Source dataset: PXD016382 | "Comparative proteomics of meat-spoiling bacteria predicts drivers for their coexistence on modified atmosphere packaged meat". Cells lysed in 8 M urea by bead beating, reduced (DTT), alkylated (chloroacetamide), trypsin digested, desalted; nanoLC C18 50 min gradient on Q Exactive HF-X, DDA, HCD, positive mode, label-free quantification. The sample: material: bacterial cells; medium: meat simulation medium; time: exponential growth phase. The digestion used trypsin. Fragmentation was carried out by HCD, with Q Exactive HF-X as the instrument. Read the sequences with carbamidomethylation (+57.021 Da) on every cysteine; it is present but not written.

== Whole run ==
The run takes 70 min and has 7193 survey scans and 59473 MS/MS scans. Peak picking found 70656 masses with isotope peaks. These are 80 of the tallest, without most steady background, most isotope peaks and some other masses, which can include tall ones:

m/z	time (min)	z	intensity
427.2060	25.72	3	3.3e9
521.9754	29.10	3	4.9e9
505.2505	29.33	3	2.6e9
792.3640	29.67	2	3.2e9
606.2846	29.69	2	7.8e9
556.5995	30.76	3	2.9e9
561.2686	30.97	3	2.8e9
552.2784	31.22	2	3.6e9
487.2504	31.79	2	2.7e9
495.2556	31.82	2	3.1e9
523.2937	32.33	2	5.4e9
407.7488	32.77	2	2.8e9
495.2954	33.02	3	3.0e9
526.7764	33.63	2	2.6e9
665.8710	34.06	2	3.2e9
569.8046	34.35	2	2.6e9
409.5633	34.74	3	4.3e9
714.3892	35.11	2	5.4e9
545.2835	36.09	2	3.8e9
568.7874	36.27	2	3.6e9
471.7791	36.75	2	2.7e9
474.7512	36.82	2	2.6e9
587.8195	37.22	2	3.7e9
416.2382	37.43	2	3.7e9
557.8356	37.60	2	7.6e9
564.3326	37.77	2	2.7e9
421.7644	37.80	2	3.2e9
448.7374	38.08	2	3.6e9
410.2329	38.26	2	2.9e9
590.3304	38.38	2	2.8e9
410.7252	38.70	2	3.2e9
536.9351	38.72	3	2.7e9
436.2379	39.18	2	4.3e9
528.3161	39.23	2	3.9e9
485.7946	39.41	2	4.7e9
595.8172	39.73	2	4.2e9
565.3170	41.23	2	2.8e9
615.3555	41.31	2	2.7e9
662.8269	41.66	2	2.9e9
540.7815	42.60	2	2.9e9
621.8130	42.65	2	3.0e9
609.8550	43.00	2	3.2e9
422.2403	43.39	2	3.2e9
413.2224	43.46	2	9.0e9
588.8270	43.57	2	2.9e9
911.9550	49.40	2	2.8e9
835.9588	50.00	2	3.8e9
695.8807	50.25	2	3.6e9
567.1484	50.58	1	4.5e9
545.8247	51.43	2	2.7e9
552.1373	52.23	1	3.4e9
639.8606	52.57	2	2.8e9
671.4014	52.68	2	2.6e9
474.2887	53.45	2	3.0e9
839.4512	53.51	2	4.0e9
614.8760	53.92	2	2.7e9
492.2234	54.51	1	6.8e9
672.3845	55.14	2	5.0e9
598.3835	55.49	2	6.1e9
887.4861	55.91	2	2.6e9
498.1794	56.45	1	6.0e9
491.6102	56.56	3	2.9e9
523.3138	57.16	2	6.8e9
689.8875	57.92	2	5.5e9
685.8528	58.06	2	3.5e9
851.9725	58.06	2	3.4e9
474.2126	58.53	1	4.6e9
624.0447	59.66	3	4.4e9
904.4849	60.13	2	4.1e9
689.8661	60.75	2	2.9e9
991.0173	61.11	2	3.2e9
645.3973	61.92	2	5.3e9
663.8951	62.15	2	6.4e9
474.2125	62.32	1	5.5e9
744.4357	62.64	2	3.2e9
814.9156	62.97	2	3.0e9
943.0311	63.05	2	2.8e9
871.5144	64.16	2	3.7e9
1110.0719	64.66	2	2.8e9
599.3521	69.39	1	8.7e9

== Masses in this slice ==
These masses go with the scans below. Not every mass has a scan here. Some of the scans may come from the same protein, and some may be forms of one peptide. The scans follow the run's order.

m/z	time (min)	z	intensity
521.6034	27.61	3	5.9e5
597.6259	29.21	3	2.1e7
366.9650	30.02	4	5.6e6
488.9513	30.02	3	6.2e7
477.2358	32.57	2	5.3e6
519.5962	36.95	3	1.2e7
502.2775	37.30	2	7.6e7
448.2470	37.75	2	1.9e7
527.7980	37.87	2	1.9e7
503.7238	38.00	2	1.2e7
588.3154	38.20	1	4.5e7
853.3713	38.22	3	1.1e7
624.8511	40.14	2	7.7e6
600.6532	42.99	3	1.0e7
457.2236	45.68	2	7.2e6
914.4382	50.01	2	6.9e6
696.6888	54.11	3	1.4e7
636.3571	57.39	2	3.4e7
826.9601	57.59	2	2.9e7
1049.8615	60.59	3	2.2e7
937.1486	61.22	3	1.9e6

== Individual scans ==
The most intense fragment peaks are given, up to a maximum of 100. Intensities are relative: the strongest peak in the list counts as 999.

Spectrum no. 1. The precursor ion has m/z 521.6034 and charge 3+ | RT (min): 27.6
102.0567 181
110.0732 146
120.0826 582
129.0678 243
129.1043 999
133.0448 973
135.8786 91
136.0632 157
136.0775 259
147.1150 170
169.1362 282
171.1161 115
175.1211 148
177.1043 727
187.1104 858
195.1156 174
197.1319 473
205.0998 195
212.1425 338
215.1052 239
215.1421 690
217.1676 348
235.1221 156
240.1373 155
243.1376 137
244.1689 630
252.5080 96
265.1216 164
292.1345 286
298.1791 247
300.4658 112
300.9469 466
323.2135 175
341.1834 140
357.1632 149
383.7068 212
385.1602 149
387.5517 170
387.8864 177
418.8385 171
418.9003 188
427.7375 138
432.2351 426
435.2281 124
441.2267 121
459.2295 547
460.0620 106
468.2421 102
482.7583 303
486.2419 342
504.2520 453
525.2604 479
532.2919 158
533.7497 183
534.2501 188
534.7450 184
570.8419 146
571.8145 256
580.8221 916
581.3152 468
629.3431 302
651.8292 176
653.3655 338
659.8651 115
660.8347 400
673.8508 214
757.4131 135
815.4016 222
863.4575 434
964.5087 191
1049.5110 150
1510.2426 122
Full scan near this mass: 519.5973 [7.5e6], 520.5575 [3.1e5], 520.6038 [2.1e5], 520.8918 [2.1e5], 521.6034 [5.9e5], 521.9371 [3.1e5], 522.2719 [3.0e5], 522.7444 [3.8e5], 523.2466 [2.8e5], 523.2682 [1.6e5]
Peptide candidates:
1) EICPVTPHNRDPK | high
Peak annotations: a1 at 102.06, Imm-H at 110.07, y1-H2O at 129.10, Imm-C(cam) at 133.04, y1 at 147.12, a2 at 215.14, b2 at 243.14, y2 at 244.17, int PVT at 298.18, y3-H2O at 341.18, int CPV at 357.16, y6²⁺ at 383.71, b3-H2O at 385.16, y10³⁺ at 387.55, y10³⁺ M+1 at 387.89, y7²⁺ at 432.24, y8²⁺ at 482.76, y9²⁺ at 532.29, y10-H2O²⁺ at 571.81, y10²⁺ at 580.82, y5 at 629.34, y11-H2O²⁺ at 651.83, y11²⁺ at 660.83, y7 at 863.46, y8 at 964.51

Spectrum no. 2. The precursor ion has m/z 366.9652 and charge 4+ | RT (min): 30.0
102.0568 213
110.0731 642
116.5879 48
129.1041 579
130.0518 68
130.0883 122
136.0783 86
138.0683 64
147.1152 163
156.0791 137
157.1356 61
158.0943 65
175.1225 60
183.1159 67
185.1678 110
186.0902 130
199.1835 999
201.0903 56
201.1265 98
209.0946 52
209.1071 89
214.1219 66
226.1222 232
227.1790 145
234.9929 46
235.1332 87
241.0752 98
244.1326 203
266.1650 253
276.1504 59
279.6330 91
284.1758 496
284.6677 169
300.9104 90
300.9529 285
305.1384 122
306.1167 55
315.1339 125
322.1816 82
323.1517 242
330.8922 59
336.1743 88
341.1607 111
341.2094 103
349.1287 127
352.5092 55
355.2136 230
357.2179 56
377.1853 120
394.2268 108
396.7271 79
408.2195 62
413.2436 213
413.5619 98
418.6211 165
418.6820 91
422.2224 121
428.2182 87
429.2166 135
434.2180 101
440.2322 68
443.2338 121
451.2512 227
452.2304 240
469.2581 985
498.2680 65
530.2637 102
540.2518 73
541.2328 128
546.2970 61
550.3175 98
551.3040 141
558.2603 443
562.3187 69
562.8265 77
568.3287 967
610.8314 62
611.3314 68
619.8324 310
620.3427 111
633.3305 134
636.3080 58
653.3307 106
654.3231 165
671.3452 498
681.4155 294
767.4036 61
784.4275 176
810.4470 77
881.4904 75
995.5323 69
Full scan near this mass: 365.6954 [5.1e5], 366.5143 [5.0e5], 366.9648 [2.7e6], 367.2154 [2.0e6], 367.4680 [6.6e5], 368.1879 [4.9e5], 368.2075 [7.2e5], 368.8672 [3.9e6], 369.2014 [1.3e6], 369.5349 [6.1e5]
Peptide candidates:
1) LIDKNAEIVNAHK | high
Peak annotations: Imm-E at 102.06, Imm-H at 110.07, y1-H2O at 129.10, y1-NH3 at 130.09, y1 at 147.12, int NA-CO at 158.09, int NA at 186.09, a2 at 199.18, int AE at 201.09, int AH at 209.11, int VN at 214.12, b2 at 227.18, y4²⁺ at 235.13, int DK at 244.13, y2-H2O at 266.17, y5-NH3²⁺ at 276.15, y2 at 284.18, y5²⁺ at 284.67, int NAE at 315.13, int NAH at 323.15, y6²⁺ at 341.21, y3 at 355.21, int IDK at 357.22, y7-H2O²⁺ at 396.73, int AEIV at 413.24, y11³⁺ at 413.56, int VNAH at 422.22, int NAEI at 428.22, int DKNA at 429.22, int KNAE at 443.23, y12³⁺ at 451.25, y4-NH3 at 452.23, y4 at 469.26, y9²⁺ at 498.27, y5-NH3 at 551.30, y10²⁺ at 562.32, y5 at 568.33, y11-H2O²⁺ at 610.83, y11-NH3²⁺ at 611.33, y11²⁺ at 619.83, y6 at 681.42, b7-NH3 at 767.40, b7 at 784.43, y7 at 810.45, y8 at 881.49, y9 at 995.53

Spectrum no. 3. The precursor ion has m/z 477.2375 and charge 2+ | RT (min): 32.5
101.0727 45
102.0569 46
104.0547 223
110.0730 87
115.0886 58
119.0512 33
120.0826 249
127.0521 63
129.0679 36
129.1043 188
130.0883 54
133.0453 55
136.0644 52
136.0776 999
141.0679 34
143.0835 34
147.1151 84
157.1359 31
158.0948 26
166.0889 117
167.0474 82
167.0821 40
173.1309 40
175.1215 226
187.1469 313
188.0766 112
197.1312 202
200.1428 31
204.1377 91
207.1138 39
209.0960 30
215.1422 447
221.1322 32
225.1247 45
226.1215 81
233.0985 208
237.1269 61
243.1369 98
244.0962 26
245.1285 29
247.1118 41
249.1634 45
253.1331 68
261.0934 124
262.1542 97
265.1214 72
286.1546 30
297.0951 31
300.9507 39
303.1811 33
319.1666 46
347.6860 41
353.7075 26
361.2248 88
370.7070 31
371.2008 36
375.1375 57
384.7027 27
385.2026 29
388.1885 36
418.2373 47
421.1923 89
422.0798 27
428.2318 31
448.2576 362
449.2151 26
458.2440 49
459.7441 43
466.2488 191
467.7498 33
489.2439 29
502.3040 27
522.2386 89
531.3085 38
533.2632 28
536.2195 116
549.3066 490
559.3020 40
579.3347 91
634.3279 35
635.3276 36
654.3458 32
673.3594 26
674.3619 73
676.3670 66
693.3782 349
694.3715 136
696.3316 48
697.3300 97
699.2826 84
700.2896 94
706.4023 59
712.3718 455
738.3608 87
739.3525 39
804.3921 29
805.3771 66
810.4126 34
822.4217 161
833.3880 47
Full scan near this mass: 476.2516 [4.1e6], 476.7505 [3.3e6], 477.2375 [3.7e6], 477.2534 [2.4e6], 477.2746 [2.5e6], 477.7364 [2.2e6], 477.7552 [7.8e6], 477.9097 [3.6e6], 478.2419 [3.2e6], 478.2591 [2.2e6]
Peptide candidates:
1) MENLYQR | high
Peak annotations: Imm-Q at 101.07, Imm-E at 102.06, Imm-M at 104.05, Imm-Y at 136.08, y1-NH3 at 158.09, y1 at 175.12, a2 at 233.10, b2 at 261.09, y2-NH3 at 286.15, y2 at 303.18, b3 at 375.14, y3-NH3 at 449.22, y3 at 466.25, y4 at 579.33, y5 at 693.38, y6 at 822.42
Probable second peptide in the scan: ELYTSVSR/2 at m/z 477.76, with b2 at 243.14, y2 at 262.15, y3 at 361.22, y4 at 448.26, y5 at 549.31, y6 at 712.37

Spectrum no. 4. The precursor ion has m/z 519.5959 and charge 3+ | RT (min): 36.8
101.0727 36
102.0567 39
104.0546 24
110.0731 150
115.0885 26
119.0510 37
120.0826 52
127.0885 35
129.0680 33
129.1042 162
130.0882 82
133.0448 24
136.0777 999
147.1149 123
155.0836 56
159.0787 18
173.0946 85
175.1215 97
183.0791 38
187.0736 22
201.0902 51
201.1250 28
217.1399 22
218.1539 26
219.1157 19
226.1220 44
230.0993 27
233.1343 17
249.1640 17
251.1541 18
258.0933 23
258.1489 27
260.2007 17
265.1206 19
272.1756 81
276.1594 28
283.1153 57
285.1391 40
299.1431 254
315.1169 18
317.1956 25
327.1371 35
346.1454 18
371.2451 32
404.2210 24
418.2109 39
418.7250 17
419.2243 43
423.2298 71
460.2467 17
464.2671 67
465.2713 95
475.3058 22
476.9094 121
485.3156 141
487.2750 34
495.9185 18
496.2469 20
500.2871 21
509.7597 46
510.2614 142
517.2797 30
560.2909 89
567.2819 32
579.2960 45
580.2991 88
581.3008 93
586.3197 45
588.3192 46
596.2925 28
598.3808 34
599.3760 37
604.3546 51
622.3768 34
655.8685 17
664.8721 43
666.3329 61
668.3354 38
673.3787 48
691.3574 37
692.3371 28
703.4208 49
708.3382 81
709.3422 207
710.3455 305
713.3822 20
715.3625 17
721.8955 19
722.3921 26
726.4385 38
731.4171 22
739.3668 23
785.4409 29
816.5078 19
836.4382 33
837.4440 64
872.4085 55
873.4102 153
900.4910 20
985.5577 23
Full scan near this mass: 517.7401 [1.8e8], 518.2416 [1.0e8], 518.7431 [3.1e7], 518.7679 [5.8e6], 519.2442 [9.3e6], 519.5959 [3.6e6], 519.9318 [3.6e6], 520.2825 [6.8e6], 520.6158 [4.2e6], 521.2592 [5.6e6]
Peptide candidates:
1) AGPCGESLYHPQLK | high
Peak annotations: a2 at 101.07, Imm-E at 102.06, Imm-H at 110.07, b2 at 129.07, y1-H2O at 129.10, y1-NH3 at 130.09, Imm-C(cam) at 133.04, Imm-Y at 136.08, y1 at 147.11, b3 at 226.12, y2 at 260.20, int GPC at 315.12, y12³⁺ at 476.91, y4 at 485.32, y13³⁺ at 495.92, y10²⁺ at 586.32, y5 at 622.38, y11²⁺ at 666.33, y6 at 785.44, y8 at 985.56

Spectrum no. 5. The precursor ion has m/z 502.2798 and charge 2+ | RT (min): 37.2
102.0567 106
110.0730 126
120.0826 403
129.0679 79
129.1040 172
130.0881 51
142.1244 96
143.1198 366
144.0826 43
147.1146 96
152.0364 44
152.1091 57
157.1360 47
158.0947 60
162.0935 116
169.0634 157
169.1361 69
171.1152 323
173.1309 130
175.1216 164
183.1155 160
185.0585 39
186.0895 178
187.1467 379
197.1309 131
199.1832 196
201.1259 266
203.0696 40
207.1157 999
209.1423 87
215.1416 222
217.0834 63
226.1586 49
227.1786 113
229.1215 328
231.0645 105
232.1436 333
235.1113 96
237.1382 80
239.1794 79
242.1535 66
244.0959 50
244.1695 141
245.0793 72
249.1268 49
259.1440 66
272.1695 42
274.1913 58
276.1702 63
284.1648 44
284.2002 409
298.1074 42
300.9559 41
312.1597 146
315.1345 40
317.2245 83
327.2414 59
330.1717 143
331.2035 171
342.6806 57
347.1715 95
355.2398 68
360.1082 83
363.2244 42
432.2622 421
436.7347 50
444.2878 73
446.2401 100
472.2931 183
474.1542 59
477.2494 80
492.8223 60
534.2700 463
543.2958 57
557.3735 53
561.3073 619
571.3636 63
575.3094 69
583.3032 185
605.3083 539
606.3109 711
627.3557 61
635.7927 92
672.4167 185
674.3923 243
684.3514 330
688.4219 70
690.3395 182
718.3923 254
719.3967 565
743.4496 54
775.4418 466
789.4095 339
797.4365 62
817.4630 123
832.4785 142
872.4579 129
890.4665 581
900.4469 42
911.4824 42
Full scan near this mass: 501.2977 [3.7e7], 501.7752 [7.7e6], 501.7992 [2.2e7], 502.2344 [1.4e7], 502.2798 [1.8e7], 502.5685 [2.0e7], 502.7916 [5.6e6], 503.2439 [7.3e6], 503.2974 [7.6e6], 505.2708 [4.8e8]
Peptide candidates:
1) IDTLEGVTR | high
Peak annotations: Imm-E at 102.06, y1-NH3 at 158.09, y1 at 175.12, a2 at 201.13, b2 at 229.12, y2-NH3 at 259.14, y2 at 276.17, b3-H2O at 312.16, b3 at 330.17, y4 at 432.26, y8-H2O²⁺ at 436.73, y5-H2O at 543.30, y5 at 561.31, y6 at 674.39, y7 at 775.44, y8-H2O at 872.46, y8 at 890.47
Probable second peptide in the scan: SFDDENITHVDGR/3 at m/z 502.24, with y2 at 232.14, b2 at 235.11, y3 at 347.17, y4 at 446.24, y5 at 583.30, y6 at 684.35, y7 at 797.44, y8 at 911.48

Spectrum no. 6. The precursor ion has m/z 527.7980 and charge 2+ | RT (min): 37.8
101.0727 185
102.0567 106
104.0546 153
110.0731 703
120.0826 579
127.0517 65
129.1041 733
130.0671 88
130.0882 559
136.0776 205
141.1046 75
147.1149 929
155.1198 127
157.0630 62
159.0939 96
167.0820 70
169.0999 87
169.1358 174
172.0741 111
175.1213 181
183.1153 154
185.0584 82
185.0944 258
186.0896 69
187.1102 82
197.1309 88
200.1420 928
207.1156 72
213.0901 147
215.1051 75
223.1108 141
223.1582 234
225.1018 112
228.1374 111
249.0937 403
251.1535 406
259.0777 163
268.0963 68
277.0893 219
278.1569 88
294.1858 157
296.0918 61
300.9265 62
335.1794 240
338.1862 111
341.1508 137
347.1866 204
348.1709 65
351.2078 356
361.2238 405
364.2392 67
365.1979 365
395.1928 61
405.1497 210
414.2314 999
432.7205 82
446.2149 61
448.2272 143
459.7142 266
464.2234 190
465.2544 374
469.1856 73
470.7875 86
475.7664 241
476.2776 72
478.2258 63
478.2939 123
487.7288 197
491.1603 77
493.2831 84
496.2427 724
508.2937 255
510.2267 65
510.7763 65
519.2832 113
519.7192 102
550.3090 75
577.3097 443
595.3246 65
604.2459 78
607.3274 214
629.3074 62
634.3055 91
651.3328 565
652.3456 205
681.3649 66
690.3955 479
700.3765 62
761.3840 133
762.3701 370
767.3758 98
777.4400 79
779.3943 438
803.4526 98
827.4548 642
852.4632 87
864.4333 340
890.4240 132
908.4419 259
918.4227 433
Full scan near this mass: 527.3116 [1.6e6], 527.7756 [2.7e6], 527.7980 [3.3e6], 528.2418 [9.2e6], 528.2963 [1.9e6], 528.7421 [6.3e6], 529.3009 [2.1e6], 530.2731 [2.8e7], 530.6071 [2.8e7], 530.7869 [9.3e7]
Peptide candidates:
1) NIHIIEGMK | high
Peak annotations: Imm-E at 102.06, Imm-M at 104.05, Imm-H at 110.07, y1-H2O at 129.10, y1-NH3 at 130.09, y1 at 147.11, a2 at 200.14, b2 at 228.14, y2 at 278.16, y3 at 335.18, b3-H2O at 347.19, b3-NH3 at 348.17, int IHI at 364.24, b3 at 365.20, y7²⁺ at 414.23, y4-H2O at 446.21, y4 at 464.22, int HIIE at 493.28, parent-NH3²⁺ at 519.28, y5 at 577.31, y6 at 690.40, b7 at 777.44, y7 at 827.45
Probable second peptide in the scan: M(ox)EQWNGFK/2 at m/z 528.24, with b2 at 277.09, y2 at 294.19, y3 at 351.21, b3 at 405.15, y4 at 465.25, y5 at 651.33, y6 at 779.39, y7 at 908.44

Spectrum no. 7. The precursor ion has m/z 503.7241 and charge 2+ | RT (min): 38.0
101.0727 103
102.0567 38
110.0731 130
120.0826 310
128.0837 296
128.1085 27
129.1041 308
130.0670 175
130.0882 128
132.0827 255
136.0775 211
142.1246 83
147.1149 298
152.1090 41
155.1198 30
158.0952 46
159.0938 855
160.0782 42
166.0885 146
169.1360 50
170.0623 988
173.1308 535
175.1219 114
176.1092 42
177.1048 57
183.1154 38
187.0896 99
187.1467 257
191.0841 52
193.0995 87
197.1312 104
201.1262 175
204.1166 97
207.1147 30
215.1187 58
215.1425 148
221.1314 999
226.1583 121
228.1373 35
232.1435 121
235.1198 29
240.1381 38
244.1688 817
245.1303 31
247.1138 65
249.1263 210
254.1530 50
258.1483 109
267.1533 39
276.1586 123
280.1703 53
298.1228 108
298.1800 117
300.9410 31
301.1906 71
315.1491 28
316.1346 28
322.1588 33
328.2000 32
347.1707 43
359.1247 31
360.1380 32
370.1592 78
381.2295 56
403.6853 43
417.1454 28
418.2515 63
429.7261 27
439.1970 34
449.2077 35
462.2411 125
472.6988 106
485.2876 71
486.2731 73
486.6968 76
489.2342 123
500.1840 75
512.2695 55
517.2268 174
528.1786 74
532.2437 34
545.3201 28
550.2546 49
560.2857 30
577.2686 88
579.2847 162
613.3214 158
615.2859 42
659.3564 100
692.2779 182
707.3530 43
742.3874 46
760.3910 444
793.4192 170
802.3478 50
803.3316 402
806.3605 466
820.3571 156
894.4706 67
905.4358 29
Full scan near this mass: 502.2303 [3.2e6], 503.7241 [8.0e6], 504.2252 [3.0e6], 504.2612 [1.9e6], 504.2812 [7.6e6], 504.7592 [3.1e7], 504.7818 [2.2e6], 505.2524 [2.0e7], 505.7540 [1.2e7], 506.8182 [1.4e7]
Peptide candidates:
1) WQDDWEK | high
Peak annotations: Imm-Q at 101.07, Imm-E at 102.06, y1-H2O at 129.10, y1-NH3 at 130.09, y1 at 147.11, Imm-W at 159.09, y2-H2O at 258.15, y2 at 276.16, b2-NH3 at 298.12, b2 at 315.15, y3 at 462.24, b4-NH3 at 528.18, y4 at 577.27, y6-H2O at 802.35, y6-NH3 at 803.33, y6 at 820.36

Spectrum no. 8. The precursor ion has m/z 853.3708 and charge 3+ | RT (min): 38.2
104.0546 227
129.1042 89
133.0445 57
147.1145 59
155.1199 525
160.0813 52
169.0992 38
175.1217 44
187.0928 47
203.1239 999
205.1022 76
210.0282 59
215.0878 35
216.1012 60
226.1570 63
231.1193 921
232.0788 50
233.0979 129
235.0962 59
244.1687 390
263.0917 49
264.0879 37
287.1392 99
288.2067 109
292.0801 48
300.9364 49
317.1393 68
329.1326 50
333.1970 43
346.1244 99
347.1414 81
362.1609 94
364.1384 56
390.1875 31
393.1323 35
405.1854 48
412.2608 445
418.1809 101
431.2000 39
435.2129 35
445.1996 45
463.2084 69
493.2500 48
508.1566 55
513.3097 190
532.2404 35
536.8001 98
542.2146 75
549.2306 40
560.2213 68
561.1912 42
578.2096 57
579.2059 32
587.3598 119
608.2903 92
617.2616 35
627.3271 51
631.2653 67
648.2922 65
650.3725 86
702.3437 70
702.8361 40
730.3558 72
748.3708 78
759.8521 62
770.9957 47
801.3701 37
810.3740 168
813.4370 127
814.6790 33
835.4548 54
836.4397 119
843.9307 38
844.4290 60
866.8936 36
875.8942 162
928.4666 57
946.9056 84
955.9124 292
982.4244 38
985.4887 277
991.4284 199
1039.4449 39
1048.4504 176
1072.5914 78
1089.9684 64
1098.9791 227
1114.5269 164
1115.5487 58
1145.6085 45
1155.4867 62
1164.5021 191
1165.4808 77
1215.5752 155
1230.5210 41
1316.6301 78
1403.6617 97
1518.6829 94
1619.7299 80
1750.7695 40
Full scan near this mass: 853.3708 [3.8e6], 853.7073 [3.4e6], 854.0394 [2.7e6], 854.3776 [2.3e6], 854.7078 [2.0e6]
Peptide candidates:
1) VMMTNACMTDSTTEGDYHTPAPK | high
Peak annotations: Imm-M at 104.05, y1-H2O at 129.10, Imm-C(cam) at 133.04, y1 at 147.11, int PA at 169.10, a2 at 203.12, int MT-CO at 205.10, int MT-H2O at 215.09, int TN at 216.10, y2-H2O at 226.16, b2 at 231.12, int AC at 232.08, int MT at 233.10, int MM-CO at 235.10, y2 at 244.17, int MM at 263.09, int CM-CO at 264.09, int TNA at 287.14, int CM at 292.08, int MTN-H2O at 329.13, int NAC at 346.12, int MTN at 347.14, b3 at 362.16, int MMT at 364.14, int CMT at 393.13, y4 at 412.26, int MTNA at 418.18, a4 at 435.21, b4-H2O at 445.20, b4 at 463.21, y9²⁺ at 493.25, int CMTD at 508.16, y5 at 513.31, b5-NH3 at 560.22, y11²⁺ at 608.29, b6-NH3 at 631.27, b6 at 648.29, y6 at 650.37, y14²⁺ at 759.85, y15-H2O²⁺ at 801.37, y15²⁺ at 810.37, y7 at 813.44, y16-H2O²⁺ at 866.89, y16²⁺ at 875.89, y8 at 928.47, y17-H2O²⁺ at 946.91, y17²⁺ at 955.91, y18-H2O²⁺ at 982.42, y9 at 985.49, y18²⁺ at 991.43, y19-H2O²⁺ at 1039.44, y19²⁺ at 1048.45, y20-H2O²⁺ at 1089.97, y20²⁺ at 1098.98, y10 at 1114.53, y21-H2O²⁺ at 1155.49, y21²⁺ at 1164.50, y11 at 1215.58, y12 at 1316.63, y13 at 1403.66, y14 at 1518.68, y15 at 1619.73, y16 at 1750.77

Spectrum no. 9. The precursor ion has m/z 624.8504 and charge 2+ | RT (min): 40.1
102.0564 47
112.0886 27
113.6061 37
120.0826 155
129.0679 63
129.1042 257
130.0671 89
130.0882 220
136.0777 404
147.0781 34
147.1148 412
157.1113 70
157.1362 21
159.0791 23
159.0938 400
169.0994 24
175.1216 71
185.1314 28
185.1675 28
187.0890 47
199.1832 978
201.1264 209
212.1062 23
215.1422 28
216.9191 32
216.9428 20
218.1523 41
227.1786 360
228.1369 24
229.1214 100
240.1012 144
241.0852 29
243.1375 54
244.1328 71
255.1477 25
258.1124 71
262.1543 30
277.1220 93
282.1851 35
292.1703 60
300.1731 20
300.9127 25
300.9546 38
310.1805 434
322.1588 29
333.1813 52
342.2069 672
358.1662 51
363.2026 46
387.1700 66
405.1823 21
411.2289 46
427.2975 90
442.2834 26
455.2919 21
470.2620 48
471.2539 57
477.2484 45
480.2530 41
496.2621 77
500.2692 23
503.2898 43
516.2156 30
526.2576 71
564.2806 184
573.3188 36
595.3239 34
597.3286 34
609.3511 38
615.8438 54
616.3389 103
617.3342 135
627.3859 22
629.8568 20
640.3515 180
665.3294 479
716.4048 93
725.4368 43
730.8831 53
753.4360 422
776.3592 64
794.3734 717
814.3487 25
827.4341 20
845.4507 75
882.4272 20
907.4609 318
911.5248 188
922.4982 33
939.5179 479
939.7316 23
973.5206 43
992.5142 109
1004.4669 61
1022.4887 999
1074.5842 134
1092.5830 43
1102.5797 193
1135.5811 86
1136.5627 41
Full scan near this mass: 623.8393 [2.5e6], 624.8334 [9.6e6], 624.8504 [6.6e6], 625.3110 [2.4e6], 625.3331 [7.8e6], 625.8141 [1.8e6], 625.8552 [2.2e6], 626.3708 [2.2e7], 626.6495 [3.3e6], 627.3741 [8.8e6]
Peptide candidates:
1) RPISGELWYK | high
Peak annotations: Imm-E at 102.06, Imm-R-NH3 at 112.09, y1-H2O at 129.10, y1-NH3 at 130.09, Imm-Y at 136.08, y1 at 147.11, Imm-W at 159.09, y2-H2O at 292.17, y2 at 310.18, b8²⁺ at 470.26, y3 at 496.26, int PISGEL at 597.33, y4 at 609.35, parent-H2O²⁺ at 615.84, parent-NH3²⁺ at 616.34, b6 at 640.35, a7 at 725.44, b7 at 753.44, a8 at 911.52, b8-NH3 at 922.50, b8 at 939.52, y9-H2O at 1074.58, y9 at 1092.58, b9 at 1102.58
Probable second peptide in the scan: LLDIETSNTSR/2 at m/z 624.83, with y1 at 175.12, b2 at 227.18, y2 at 262.15, b3 at 342.21, y3 at 363.20, b4 at 455.29, y4 at 477.25, y5 at 564.28, y6 at 665.33, y7 at 794.37, y8 at 907.46, y9 at 1022.49, y10 at 1135.58

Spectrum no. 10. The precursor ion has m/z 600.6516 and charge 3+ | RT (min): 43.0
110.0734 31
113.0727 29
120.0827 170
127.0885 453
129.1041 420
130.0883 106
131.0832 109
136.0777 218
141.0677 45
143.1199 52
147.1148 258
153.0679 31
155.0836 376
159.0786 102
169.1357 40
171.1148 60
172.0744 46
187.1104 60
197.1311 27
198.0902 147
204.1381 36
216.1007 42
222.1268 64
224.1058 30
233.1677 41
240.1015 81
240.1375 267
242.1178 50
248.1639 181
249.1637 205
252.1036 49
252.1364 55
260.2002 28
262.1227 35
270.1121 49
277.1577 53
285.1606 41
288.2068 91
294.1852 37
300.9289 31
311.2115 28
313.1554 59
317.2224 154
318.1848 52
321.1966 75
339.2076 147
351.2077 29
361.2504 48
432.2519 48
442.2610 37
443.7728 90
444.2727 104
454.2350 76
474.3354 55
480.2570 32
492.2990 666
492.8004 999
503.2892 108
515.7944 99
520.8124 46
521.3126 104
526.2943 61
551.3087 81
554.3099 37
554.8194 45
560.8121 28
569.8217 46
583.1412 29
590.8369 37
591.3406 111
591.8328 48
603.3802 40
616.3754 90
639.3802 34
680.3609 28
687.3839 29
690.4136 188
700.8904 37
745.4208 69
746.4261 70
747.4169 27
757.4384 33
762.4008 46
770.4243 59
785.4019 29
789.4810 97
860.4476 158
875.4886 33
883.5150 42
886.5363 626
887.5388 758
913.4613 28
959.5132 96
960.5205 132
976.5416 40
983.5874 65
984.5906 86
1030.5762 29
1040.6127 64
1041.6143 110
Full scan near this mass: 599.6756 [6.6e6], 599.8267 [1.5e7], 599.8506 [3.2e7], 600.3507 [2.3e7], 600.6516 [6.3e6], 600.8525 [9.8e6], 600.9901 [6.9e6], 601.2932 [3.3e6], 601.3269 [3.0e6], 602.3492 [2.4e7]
Peptide candidates:
1) LYFNTNATDLEATAKK | fairly high
Peak annotations: Imm-F at 120.08, y1-H2O at 129.10, y1-NH3 at 130.09, Imm-Y at 136.08, y1 at 147.11, a2 at 249.16, b2 at 277.16, y9-NH3²⁺ at 480.26, y13-NH3²⁺ at 680.36, y14²⁺ at 762.40, y8 at 875.49, y9-NH3 at 959.51, y9 at 976.54

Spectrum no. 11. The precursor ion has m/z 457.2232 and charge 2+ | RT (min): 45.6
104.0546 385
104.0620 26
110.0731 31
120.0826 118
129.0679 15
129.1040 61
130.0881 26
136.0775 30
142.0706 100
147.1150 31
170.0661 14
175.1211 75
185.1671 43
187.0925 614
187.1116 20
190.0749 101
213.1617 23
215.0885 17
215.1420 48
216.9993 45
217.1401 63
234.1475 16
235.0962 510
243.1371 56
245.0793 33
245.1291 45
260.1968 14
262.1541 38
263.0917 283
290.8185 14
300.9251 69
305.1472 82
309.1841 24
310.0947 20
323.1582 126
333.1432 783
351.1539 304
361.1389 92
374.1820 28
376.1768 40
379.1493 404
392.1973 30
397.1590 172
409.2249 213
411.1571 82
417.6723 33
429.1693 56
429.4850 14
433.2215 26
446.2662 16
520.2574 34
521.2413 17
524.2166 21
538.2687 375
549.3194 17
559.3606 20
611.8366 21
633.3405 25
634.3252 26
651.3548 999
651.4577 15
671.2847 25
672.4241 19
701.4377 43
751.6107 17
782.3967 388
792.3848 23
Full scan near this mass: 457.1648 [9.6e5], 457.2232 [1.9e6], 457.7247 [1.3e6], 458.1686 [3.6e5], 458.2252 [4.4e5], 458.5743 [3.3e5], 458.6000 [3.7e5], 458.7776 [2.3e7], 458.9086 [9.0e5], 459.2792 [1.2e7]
Peptide candidates:
1) MMLEFSR | high
Peak annotations: Imm-M at 104.05, Imm-F at 120.08, y1 at 175.12, int LE-CO at 215.14, a2 at 235.10, int LE at 243.14, b2-H2O at 245.08, y2-NH3 at 245.13, y2 at 262.15, b2 at 263.09, int MLE at 374.18, b3 at 376.18, y3-NH3 at 392.20, y3 at 409.22, y4-H2O at 520.26, y4-NH3 at 521.24, y4 at 538.27, y5-H2O at 633.34, y5-NH3 at 634.33, y5 at 651.35, y6 at 782.40

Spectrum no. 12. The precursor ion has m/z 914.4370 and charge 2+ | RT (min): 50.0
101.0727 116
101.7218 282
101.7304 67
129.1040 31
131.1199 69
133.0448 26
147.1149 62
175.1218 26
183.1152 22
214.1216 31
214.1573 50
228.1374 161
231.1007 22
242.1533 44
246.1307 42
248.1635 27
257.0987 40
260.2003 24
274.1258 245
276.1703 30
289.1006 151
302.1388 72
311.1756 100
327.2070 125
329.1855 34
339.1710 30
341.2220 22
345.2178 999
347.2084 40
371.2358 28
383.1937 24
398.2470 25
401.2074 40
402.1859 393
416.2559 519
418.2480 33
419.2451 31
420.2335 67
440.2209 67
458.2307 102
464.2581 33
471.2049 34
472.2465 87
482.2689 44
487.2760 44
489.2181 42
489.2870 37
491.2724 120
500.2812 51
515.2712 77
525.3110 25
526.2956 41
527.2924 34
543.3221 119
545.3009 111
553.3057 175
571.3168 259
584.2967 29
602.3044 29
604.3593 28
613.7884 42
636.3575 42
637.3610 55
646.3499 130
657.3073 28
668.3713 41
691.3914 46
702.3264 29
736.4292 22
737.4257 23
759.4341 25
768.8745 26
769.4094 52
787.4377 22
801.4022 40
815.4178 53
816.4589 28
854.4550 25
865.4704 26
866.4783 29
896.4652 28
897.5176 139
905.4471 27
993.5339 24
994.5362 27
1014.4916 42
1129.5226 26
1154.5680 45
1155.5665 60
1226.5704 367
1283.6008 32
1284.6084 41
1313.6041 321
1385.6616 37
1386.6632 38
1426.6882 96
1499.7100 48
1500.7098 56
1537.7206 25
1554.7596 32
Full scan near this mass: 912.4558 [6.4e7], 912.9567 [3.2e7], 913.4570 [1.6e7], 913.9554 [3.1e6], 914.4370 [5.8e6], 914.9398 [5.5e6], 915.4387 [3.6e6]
Peptide candidates:
1) ICQISPDCYSIACLK | high
Peak annotations: Imm-Q at 101.07, y1-H2O at 129.10, Imm-C(cam) at 133.04, y1 at 147.11, a2 at 246.13, y2 at 260.20, b2 at 274.13, int QIS-H2O at 311.18, int QIS at 329.19, b3 at 402.19, y3 at 420.23, a4 at 487.28, int CQIS at 489.22, y4 at 491.27, b4 at 515.27, b5-H2O at 584.30, b5 at 602.30, y5 at 604.36, y10²⁺ at 613.79, y11²⁺ at 657.31, y6 at 691.39, y13-H2O²⁺ at 768.87, y7 at 854.46, y8 at 1014.49, y9 at 1129.52, y10 at 1226.57, y11 at 1313.60, y12 at 1426.69, y13-NH3 at 1537.72, y13 at 1554.76

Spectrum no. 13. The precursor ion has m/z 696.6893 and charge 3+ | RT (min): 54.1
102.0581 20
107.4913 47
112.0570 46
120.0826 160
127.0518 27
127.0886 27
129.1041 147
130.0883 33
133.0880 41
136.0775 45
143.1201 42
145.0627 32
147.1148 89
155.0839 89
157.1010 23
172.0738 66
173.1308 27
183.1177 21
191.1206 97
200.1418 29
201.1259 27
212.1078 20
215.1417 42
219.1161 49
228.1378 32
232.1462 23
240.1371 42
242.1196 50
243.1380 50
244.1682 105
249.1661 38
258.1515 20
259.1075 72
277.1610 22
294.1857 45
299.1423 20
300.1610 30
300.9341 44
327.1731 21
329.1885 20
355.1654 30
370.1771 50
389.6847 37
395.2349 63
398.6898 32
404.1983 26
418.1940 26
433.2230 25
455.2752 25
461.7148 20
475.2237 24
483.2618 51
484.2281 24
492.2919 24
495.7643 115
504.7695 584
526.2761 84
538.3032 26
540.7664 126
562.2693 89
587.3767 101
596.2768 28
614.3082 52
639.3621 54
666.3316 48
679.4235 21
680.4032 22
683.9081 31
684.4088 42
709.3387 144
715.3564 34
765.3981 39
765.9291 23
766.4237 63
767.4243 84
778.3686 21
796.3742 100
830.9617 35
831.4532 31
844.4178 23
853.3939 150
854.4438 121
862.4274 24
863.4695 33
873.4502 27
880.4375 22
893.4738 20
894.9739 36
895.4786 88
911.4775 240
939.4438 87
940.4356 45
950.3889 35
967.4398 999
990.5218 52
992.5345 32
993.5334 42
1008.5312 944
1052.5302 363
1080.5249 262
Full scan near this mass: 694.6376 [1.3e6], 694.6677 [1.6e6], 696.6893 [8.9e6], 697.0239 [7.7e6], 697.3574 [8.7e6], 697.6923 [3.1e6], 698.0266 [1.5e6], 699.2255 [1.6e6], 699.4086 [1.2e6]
Peptide candidates:
1) RFEEFSGNIPGSGALMTFK | high
Peak annotations: Imm-F at 120.08, int SG-H2O at 127.05, int PG-CO at 127.09, y1-H2O at 129.10, y1-NH3 at 130.09, int SG at 145.06, y1 at 147.11, int PG at 155.08, int GN at 172.07, int NI-CO at 200.14, int NI at 228.14, int SGN at 259.11, y2-NH3 at 277.16, y2 at 294.19, int SGAL at 329.19, int PGSGA at 370.18, b6-H2O²⁺ at 389.68, y3 at 395.23, b6²⁺ at 398.69, b7-H2O²⁺ at 418.19, b3 at 433.22, int PGSGAL at 483.26, b8²⁺ at 484.23, y10-H2O²⁺ at 495.76, y10²⁺ at 504.77, y4 at 526.28, b9²⁺ at 540.77, b4 at 562.27, y5 at 639.36, b5 at 709.34, y7 at 767.42, b6-H2O at 778.37, b6 at 796.37, b7 at 853.39, y9-H2O at 893.47, y9 at 911.48, a8 at 939.44, b8 at 967.44, y10-H2O at 990.52, y10 at 1008.53, a9 at 1052.53, b9 at 1080.52

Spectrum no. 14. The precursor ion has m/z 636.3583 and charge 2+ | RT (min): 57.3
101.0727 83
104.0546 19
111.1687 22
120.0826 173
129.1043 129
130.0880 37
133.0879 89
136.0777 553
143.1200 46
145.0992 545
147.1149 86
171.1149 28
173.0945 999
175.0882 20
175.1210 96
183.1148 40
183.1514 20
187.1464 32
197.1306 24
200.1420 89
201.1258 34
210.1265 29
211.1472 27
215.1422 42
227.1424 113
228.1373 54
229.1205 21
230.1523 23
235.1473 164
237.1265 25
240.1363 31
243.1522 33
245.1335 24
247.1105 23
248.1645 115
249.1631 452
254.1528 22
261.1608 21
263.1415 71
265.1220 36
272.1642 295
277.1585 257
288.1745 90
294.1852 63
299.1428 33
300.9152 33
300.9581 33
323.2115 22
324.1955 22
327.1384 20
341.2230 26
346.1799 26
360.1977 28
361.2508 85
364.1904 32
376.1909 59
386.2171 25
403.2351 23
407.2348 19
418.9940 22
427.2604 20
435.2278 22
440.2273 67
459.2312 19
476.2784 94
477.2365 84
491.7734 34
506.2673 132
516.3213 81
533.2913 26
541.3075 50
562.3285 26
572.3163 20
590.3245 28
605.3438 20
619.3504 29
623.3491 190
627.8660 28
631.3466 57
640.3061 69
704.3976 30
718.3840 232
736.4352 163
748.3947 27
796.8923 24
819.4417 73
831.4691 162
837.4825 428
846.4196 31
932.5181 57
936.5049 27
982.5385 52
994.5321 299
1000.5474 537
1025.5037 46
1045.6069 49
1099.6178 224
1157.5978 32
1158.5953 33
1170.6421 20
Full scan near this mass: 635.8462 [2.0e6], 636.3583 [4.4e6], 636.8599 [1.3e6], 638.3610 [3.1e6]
Peptide candidates:
1) TAVYTLFDITK | high
Peak annotations: Imm-F at 120.08, y1-H2O at 129.10, y1-NH3 at 130.09, Imm-Y at 136.08, int AV-CO at 143.12, a2 at 145.10, y1 at 147.11, int AV at 171.11, b2 at 173.09, int TL-CO at 187.15, int TL-H2O at 197.13, int DI-CO at 201.13, int TL at 215.14, int DI at 229.12, y2-H2O at 230.15, int VY-CO at 235.15, int YT-CO at 237.13, int YT-H2O at 247.11, y2 at 248.16, b3-H2O at 254.15, int VY at 263.14, int YT at 265.12, b3 at 272.16, int VYT-H2O at 346.18, y3 at 361.25, int VYT at 364.19, int LFD at 376.19, a4 at 407.23, b4 at 435.23, y4 at 476.28, y8-H2O²⁺ at 491.77, y9-H2O²⁺ at 541.31, y5-H2O at 605.34, y5 at 623.35, y6 at 736.44, y7 at 837.48, y8-H2O at 982.54, y8 at 1000.55, y9 at 1099.62

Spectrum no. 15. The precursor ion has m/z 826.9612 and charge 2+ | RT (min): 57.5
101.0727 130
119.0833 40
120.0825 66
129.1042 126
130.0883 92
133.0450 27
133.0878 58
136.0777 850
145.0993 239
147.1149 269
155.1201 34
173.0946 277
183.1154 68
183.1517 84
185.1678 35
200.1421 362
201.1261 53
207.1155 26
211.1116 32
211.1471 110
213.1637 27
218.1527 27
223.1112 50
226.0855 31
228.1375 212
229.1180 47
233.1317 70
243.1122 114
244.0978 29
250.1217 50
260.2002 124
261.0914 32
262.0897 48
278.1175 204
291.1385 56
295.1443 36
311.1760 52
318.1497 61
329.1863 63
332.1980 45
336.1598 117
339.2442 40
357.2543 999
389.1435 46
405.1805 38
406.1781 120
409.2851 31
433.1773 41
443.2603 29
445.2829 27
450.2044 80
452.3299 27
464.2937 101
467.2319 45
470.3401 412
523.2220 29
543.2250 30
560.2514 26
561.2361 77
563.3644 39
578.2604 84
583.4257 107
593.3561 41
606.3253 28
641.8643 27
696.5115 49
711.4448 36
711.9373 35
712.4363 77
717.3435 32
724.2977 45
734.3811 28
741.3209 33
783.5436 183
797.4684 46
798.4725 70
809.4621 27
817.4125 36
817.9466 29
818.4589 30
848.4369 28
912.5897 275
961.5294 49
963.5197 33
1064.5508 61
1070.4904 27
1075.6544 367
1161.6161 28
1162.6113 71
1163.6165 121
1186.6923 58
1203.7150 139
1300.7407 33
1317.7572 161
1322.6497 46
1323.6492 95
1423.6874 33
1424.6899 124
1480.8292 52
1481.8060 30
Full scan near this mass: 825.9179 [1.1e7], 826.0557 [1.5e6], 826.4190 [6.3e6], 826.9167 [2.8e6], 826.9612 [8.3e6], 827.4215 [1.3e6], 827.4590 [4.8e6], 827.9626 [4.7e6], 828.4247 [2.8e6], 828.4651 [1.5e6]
Peptide candidates:
1) TAYNQYESLILPLK | high
Peak annotations: Imm-Q at 101.07, y1-H2O at 129.10, y1-NH3 at 130.09, Imm-Y at 136.08, a2 at 145.10, y1 at 147.11, b2 at 173.09, int SL-H2O at 183.12, int LP-CO at 183.15, int SL at 201.13, int LP at 211.15, int NQ at 243.11, int YN-CO at 250.12, y2 at 260.20, int YN at 278.12, b3-H2O at 318.15, b3 at 336.16, y3-H2O at 339.24, y3 at 357.25, int YNQ at 406.18, b4-NH3 at 433.18, b4 at 450.20, y4-H2O at 452.33, y4 at 470.34, b5-H2O at 560.25, b5-NH3 at 561.24, b5 at 578.26, y5 at 583.43, y10-H2O²⁺ at 593.36, y6 at 696.51, b6-NH3 at 724.30, y7 at 783.54, parent-H2O²⁺ at 817.95, y8 at 912.59, b9 at 1070.49, y9 at 1075.65, y10-NH3 at 1186.69, y10 at 1203.72, y11-NH3 at 1300.74, y11 at 1317.76, y12 at 1480.83
Probable second peptide in the scan: NLTCSNYSFVGFLK/2 at m/z 825.42, with b2 at 228.14, b3 at 329.19, y4 at 464.29, y5 at 563.36, y7 at 797.47, y10 at 1161.62

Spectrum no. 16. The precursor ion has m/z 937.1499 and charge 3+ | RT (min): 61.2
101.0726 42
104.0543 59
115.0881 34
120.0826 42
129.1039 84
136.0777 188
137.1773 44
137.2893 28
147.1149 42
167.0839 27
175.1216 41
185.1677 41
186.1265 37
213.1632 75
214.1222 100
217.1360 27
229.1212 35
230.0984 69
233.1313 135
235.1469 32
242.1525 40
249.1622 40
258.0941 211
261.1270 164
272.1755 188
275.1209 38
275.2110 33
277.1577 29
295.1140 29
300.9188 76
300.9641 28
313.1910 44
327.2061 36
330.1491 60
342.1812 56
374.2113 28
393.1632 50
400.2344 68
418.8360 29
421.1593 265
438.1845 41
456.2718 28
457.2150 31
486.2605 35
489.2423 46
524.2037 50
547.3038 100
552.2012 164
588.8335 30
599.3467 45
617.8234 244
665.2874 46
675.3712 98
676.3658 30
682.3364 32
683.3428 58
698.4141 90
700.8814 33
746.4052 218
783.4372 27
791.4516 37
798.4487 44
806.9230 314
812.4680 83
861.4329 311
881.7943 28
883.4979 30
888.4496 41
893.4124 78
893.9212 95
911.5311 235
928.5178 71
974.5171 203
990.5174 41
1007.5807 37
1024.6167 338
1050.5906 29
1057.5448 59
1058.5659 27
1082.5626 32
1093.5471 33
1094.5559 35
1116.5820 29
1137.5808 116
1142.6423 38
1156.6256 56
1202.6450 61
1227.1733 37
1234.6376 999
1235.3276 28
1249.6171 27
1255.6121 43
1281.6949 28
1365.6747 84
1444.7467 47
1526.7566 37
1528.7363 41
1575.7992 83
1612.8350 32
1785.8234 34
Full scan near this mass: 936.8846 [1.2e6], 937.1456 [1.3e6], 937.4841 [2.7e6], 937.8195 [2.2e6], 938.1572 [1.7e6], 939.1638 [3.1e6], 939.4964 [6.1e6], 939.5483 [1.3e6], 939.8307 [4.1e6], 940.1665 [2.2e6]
Peptide candidates:
1) IKEDIVNVIPCYMPYIDAQFQPR | high
Peak annotations: Imm-Q at 101.07, Imm-M at 104.05, Imm-F at 120.08, Imm-Y at 136.08, y1 at 175.12, int IV-CO at 185.17, int VN-CO at 186.13, int IV at 213.16, int VN at 214.12, int DI at 229.12, int PC-CO at 230.10, int PY-CO at 233.13, int YI-CO at 249.16, int PC at 258.09, int PY at 261.13, y2 at 272.18, int YI at 277.16, int YM at 295.11, int VNV at 313.19, int IVN at 327.21, int PYI at 374.21, y3 at 400.23, int PCY at 421.16, b8²⁺ at 456.27, b4 at 486.26, int PYID at 489.24, y4 at 547.30, int PCYM at 552.20, b5 at 599.35, y10²⁺ at 617.82, y5 at 675.37, y11²⁺ at 683.34, b6 at 698.41, y6 at 746.41, b7 at 812.47, y7 at 861.43, y14²⁺ at 893.41, y14²⁺ M+1 at 893.92, b8 at 911.53, y8 at 974.52, b9-NH3 at 1007.58, b9 at 1024.62, y9 at 1137.58, y10 at 1234.64, b11 at 1281.69, y11 at 1365.67, b12 at 1444.75, y12 at 1528.74, b13 at 1575.80, y14 at 1785.82

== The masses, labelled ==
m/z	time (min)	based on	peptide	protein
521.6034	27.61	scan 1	EICPVTPHNRDPK	Oleate hydratase (A0A7Z8G3I6) (or a close relative)
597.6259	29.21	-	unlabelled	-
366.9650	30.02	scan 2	LIDKNAEIVNAHK	Oleate hydratase (A0A7Z8G3I6)
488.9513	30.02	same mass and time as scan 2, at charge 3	LIDKNAEIVNAHK	Oleate hydratase (A0A7Z8G3I6)
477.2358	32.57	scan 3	MENLYQR	Uncharacterized protein (A0A7Z8CWP3)
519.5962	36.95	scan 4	AGPCGESLYHPQLK	Uncharacterized protein (A0A7Z8CWP3)
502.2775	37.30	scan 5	IDTLEGVTR	Oleate hydratase (A0A7Z8G3I6)
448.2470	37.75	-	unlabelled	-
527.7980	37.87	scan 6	NIHIIEGMK	Oleate hydratase (A0A7Z8G3I6)
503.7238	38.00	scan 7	WQDDWEK	Oleate hydratase (A0A7Z8G3I6)
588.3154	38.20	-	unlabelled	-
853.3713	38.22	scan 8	VMMTNACMTDSTTEGDYHTPAPK	Oleate hydratase (A0A7Z8G3I6)
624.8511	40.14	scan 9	RPISGELWYK	Oleate hydratase (A0A7Z8G3I6)
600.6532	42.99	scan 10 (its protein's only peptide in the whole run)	LYFNTNATDLEATAKK	Uncharacterized protein (A0A2R7ZZF6) (rests on one peptide)
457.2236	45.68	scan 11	MMLEFSR	Oleate hydratase (A0A7Z8G3I6)
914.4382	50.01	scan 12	ICQISPDCYSIACLK	Uncharacterized protein (A0A7Z8CWP3)
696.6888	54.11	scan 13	RFEEFSGNIPGSGALMTFK	Oleate hydratase (A0A7Z8G3I6)
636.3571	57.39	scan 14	TAVYTLFDITK	Oleate hydratase (A0A7Z8G3I6)
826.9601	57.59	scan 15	TAYNQYESLILPLK	Oleate hydratase (A0A7Z8G3I6)
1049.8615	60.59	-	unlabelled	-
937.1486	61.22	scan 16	IKEDIVNVIPCYMPYIDAQFQPR	Oleate hydratase (A0A7Z8G3I6)

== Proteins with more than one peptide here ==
- Scans 1, 2, 5, 6, 7, 8, 9, 11, 13, 14, 15 and 16: 12 peptides of Oleate hydratase (CKN69_12290, A0A7Z8G3I6). These scans cover residues 76-84, 152-164, 230-259, 307-329, 333-342, 380-398, 460-489 and 531-554 of its 565 residues. 1 of the peptides could also come from a close relative.
- Scans 3, 4 and 12: 3 peptides of Uncharacterized protein (CKN69_12790, A0A7Z8CWP3). These scans cover residues 1-7 and 29-57 of its 115 residues.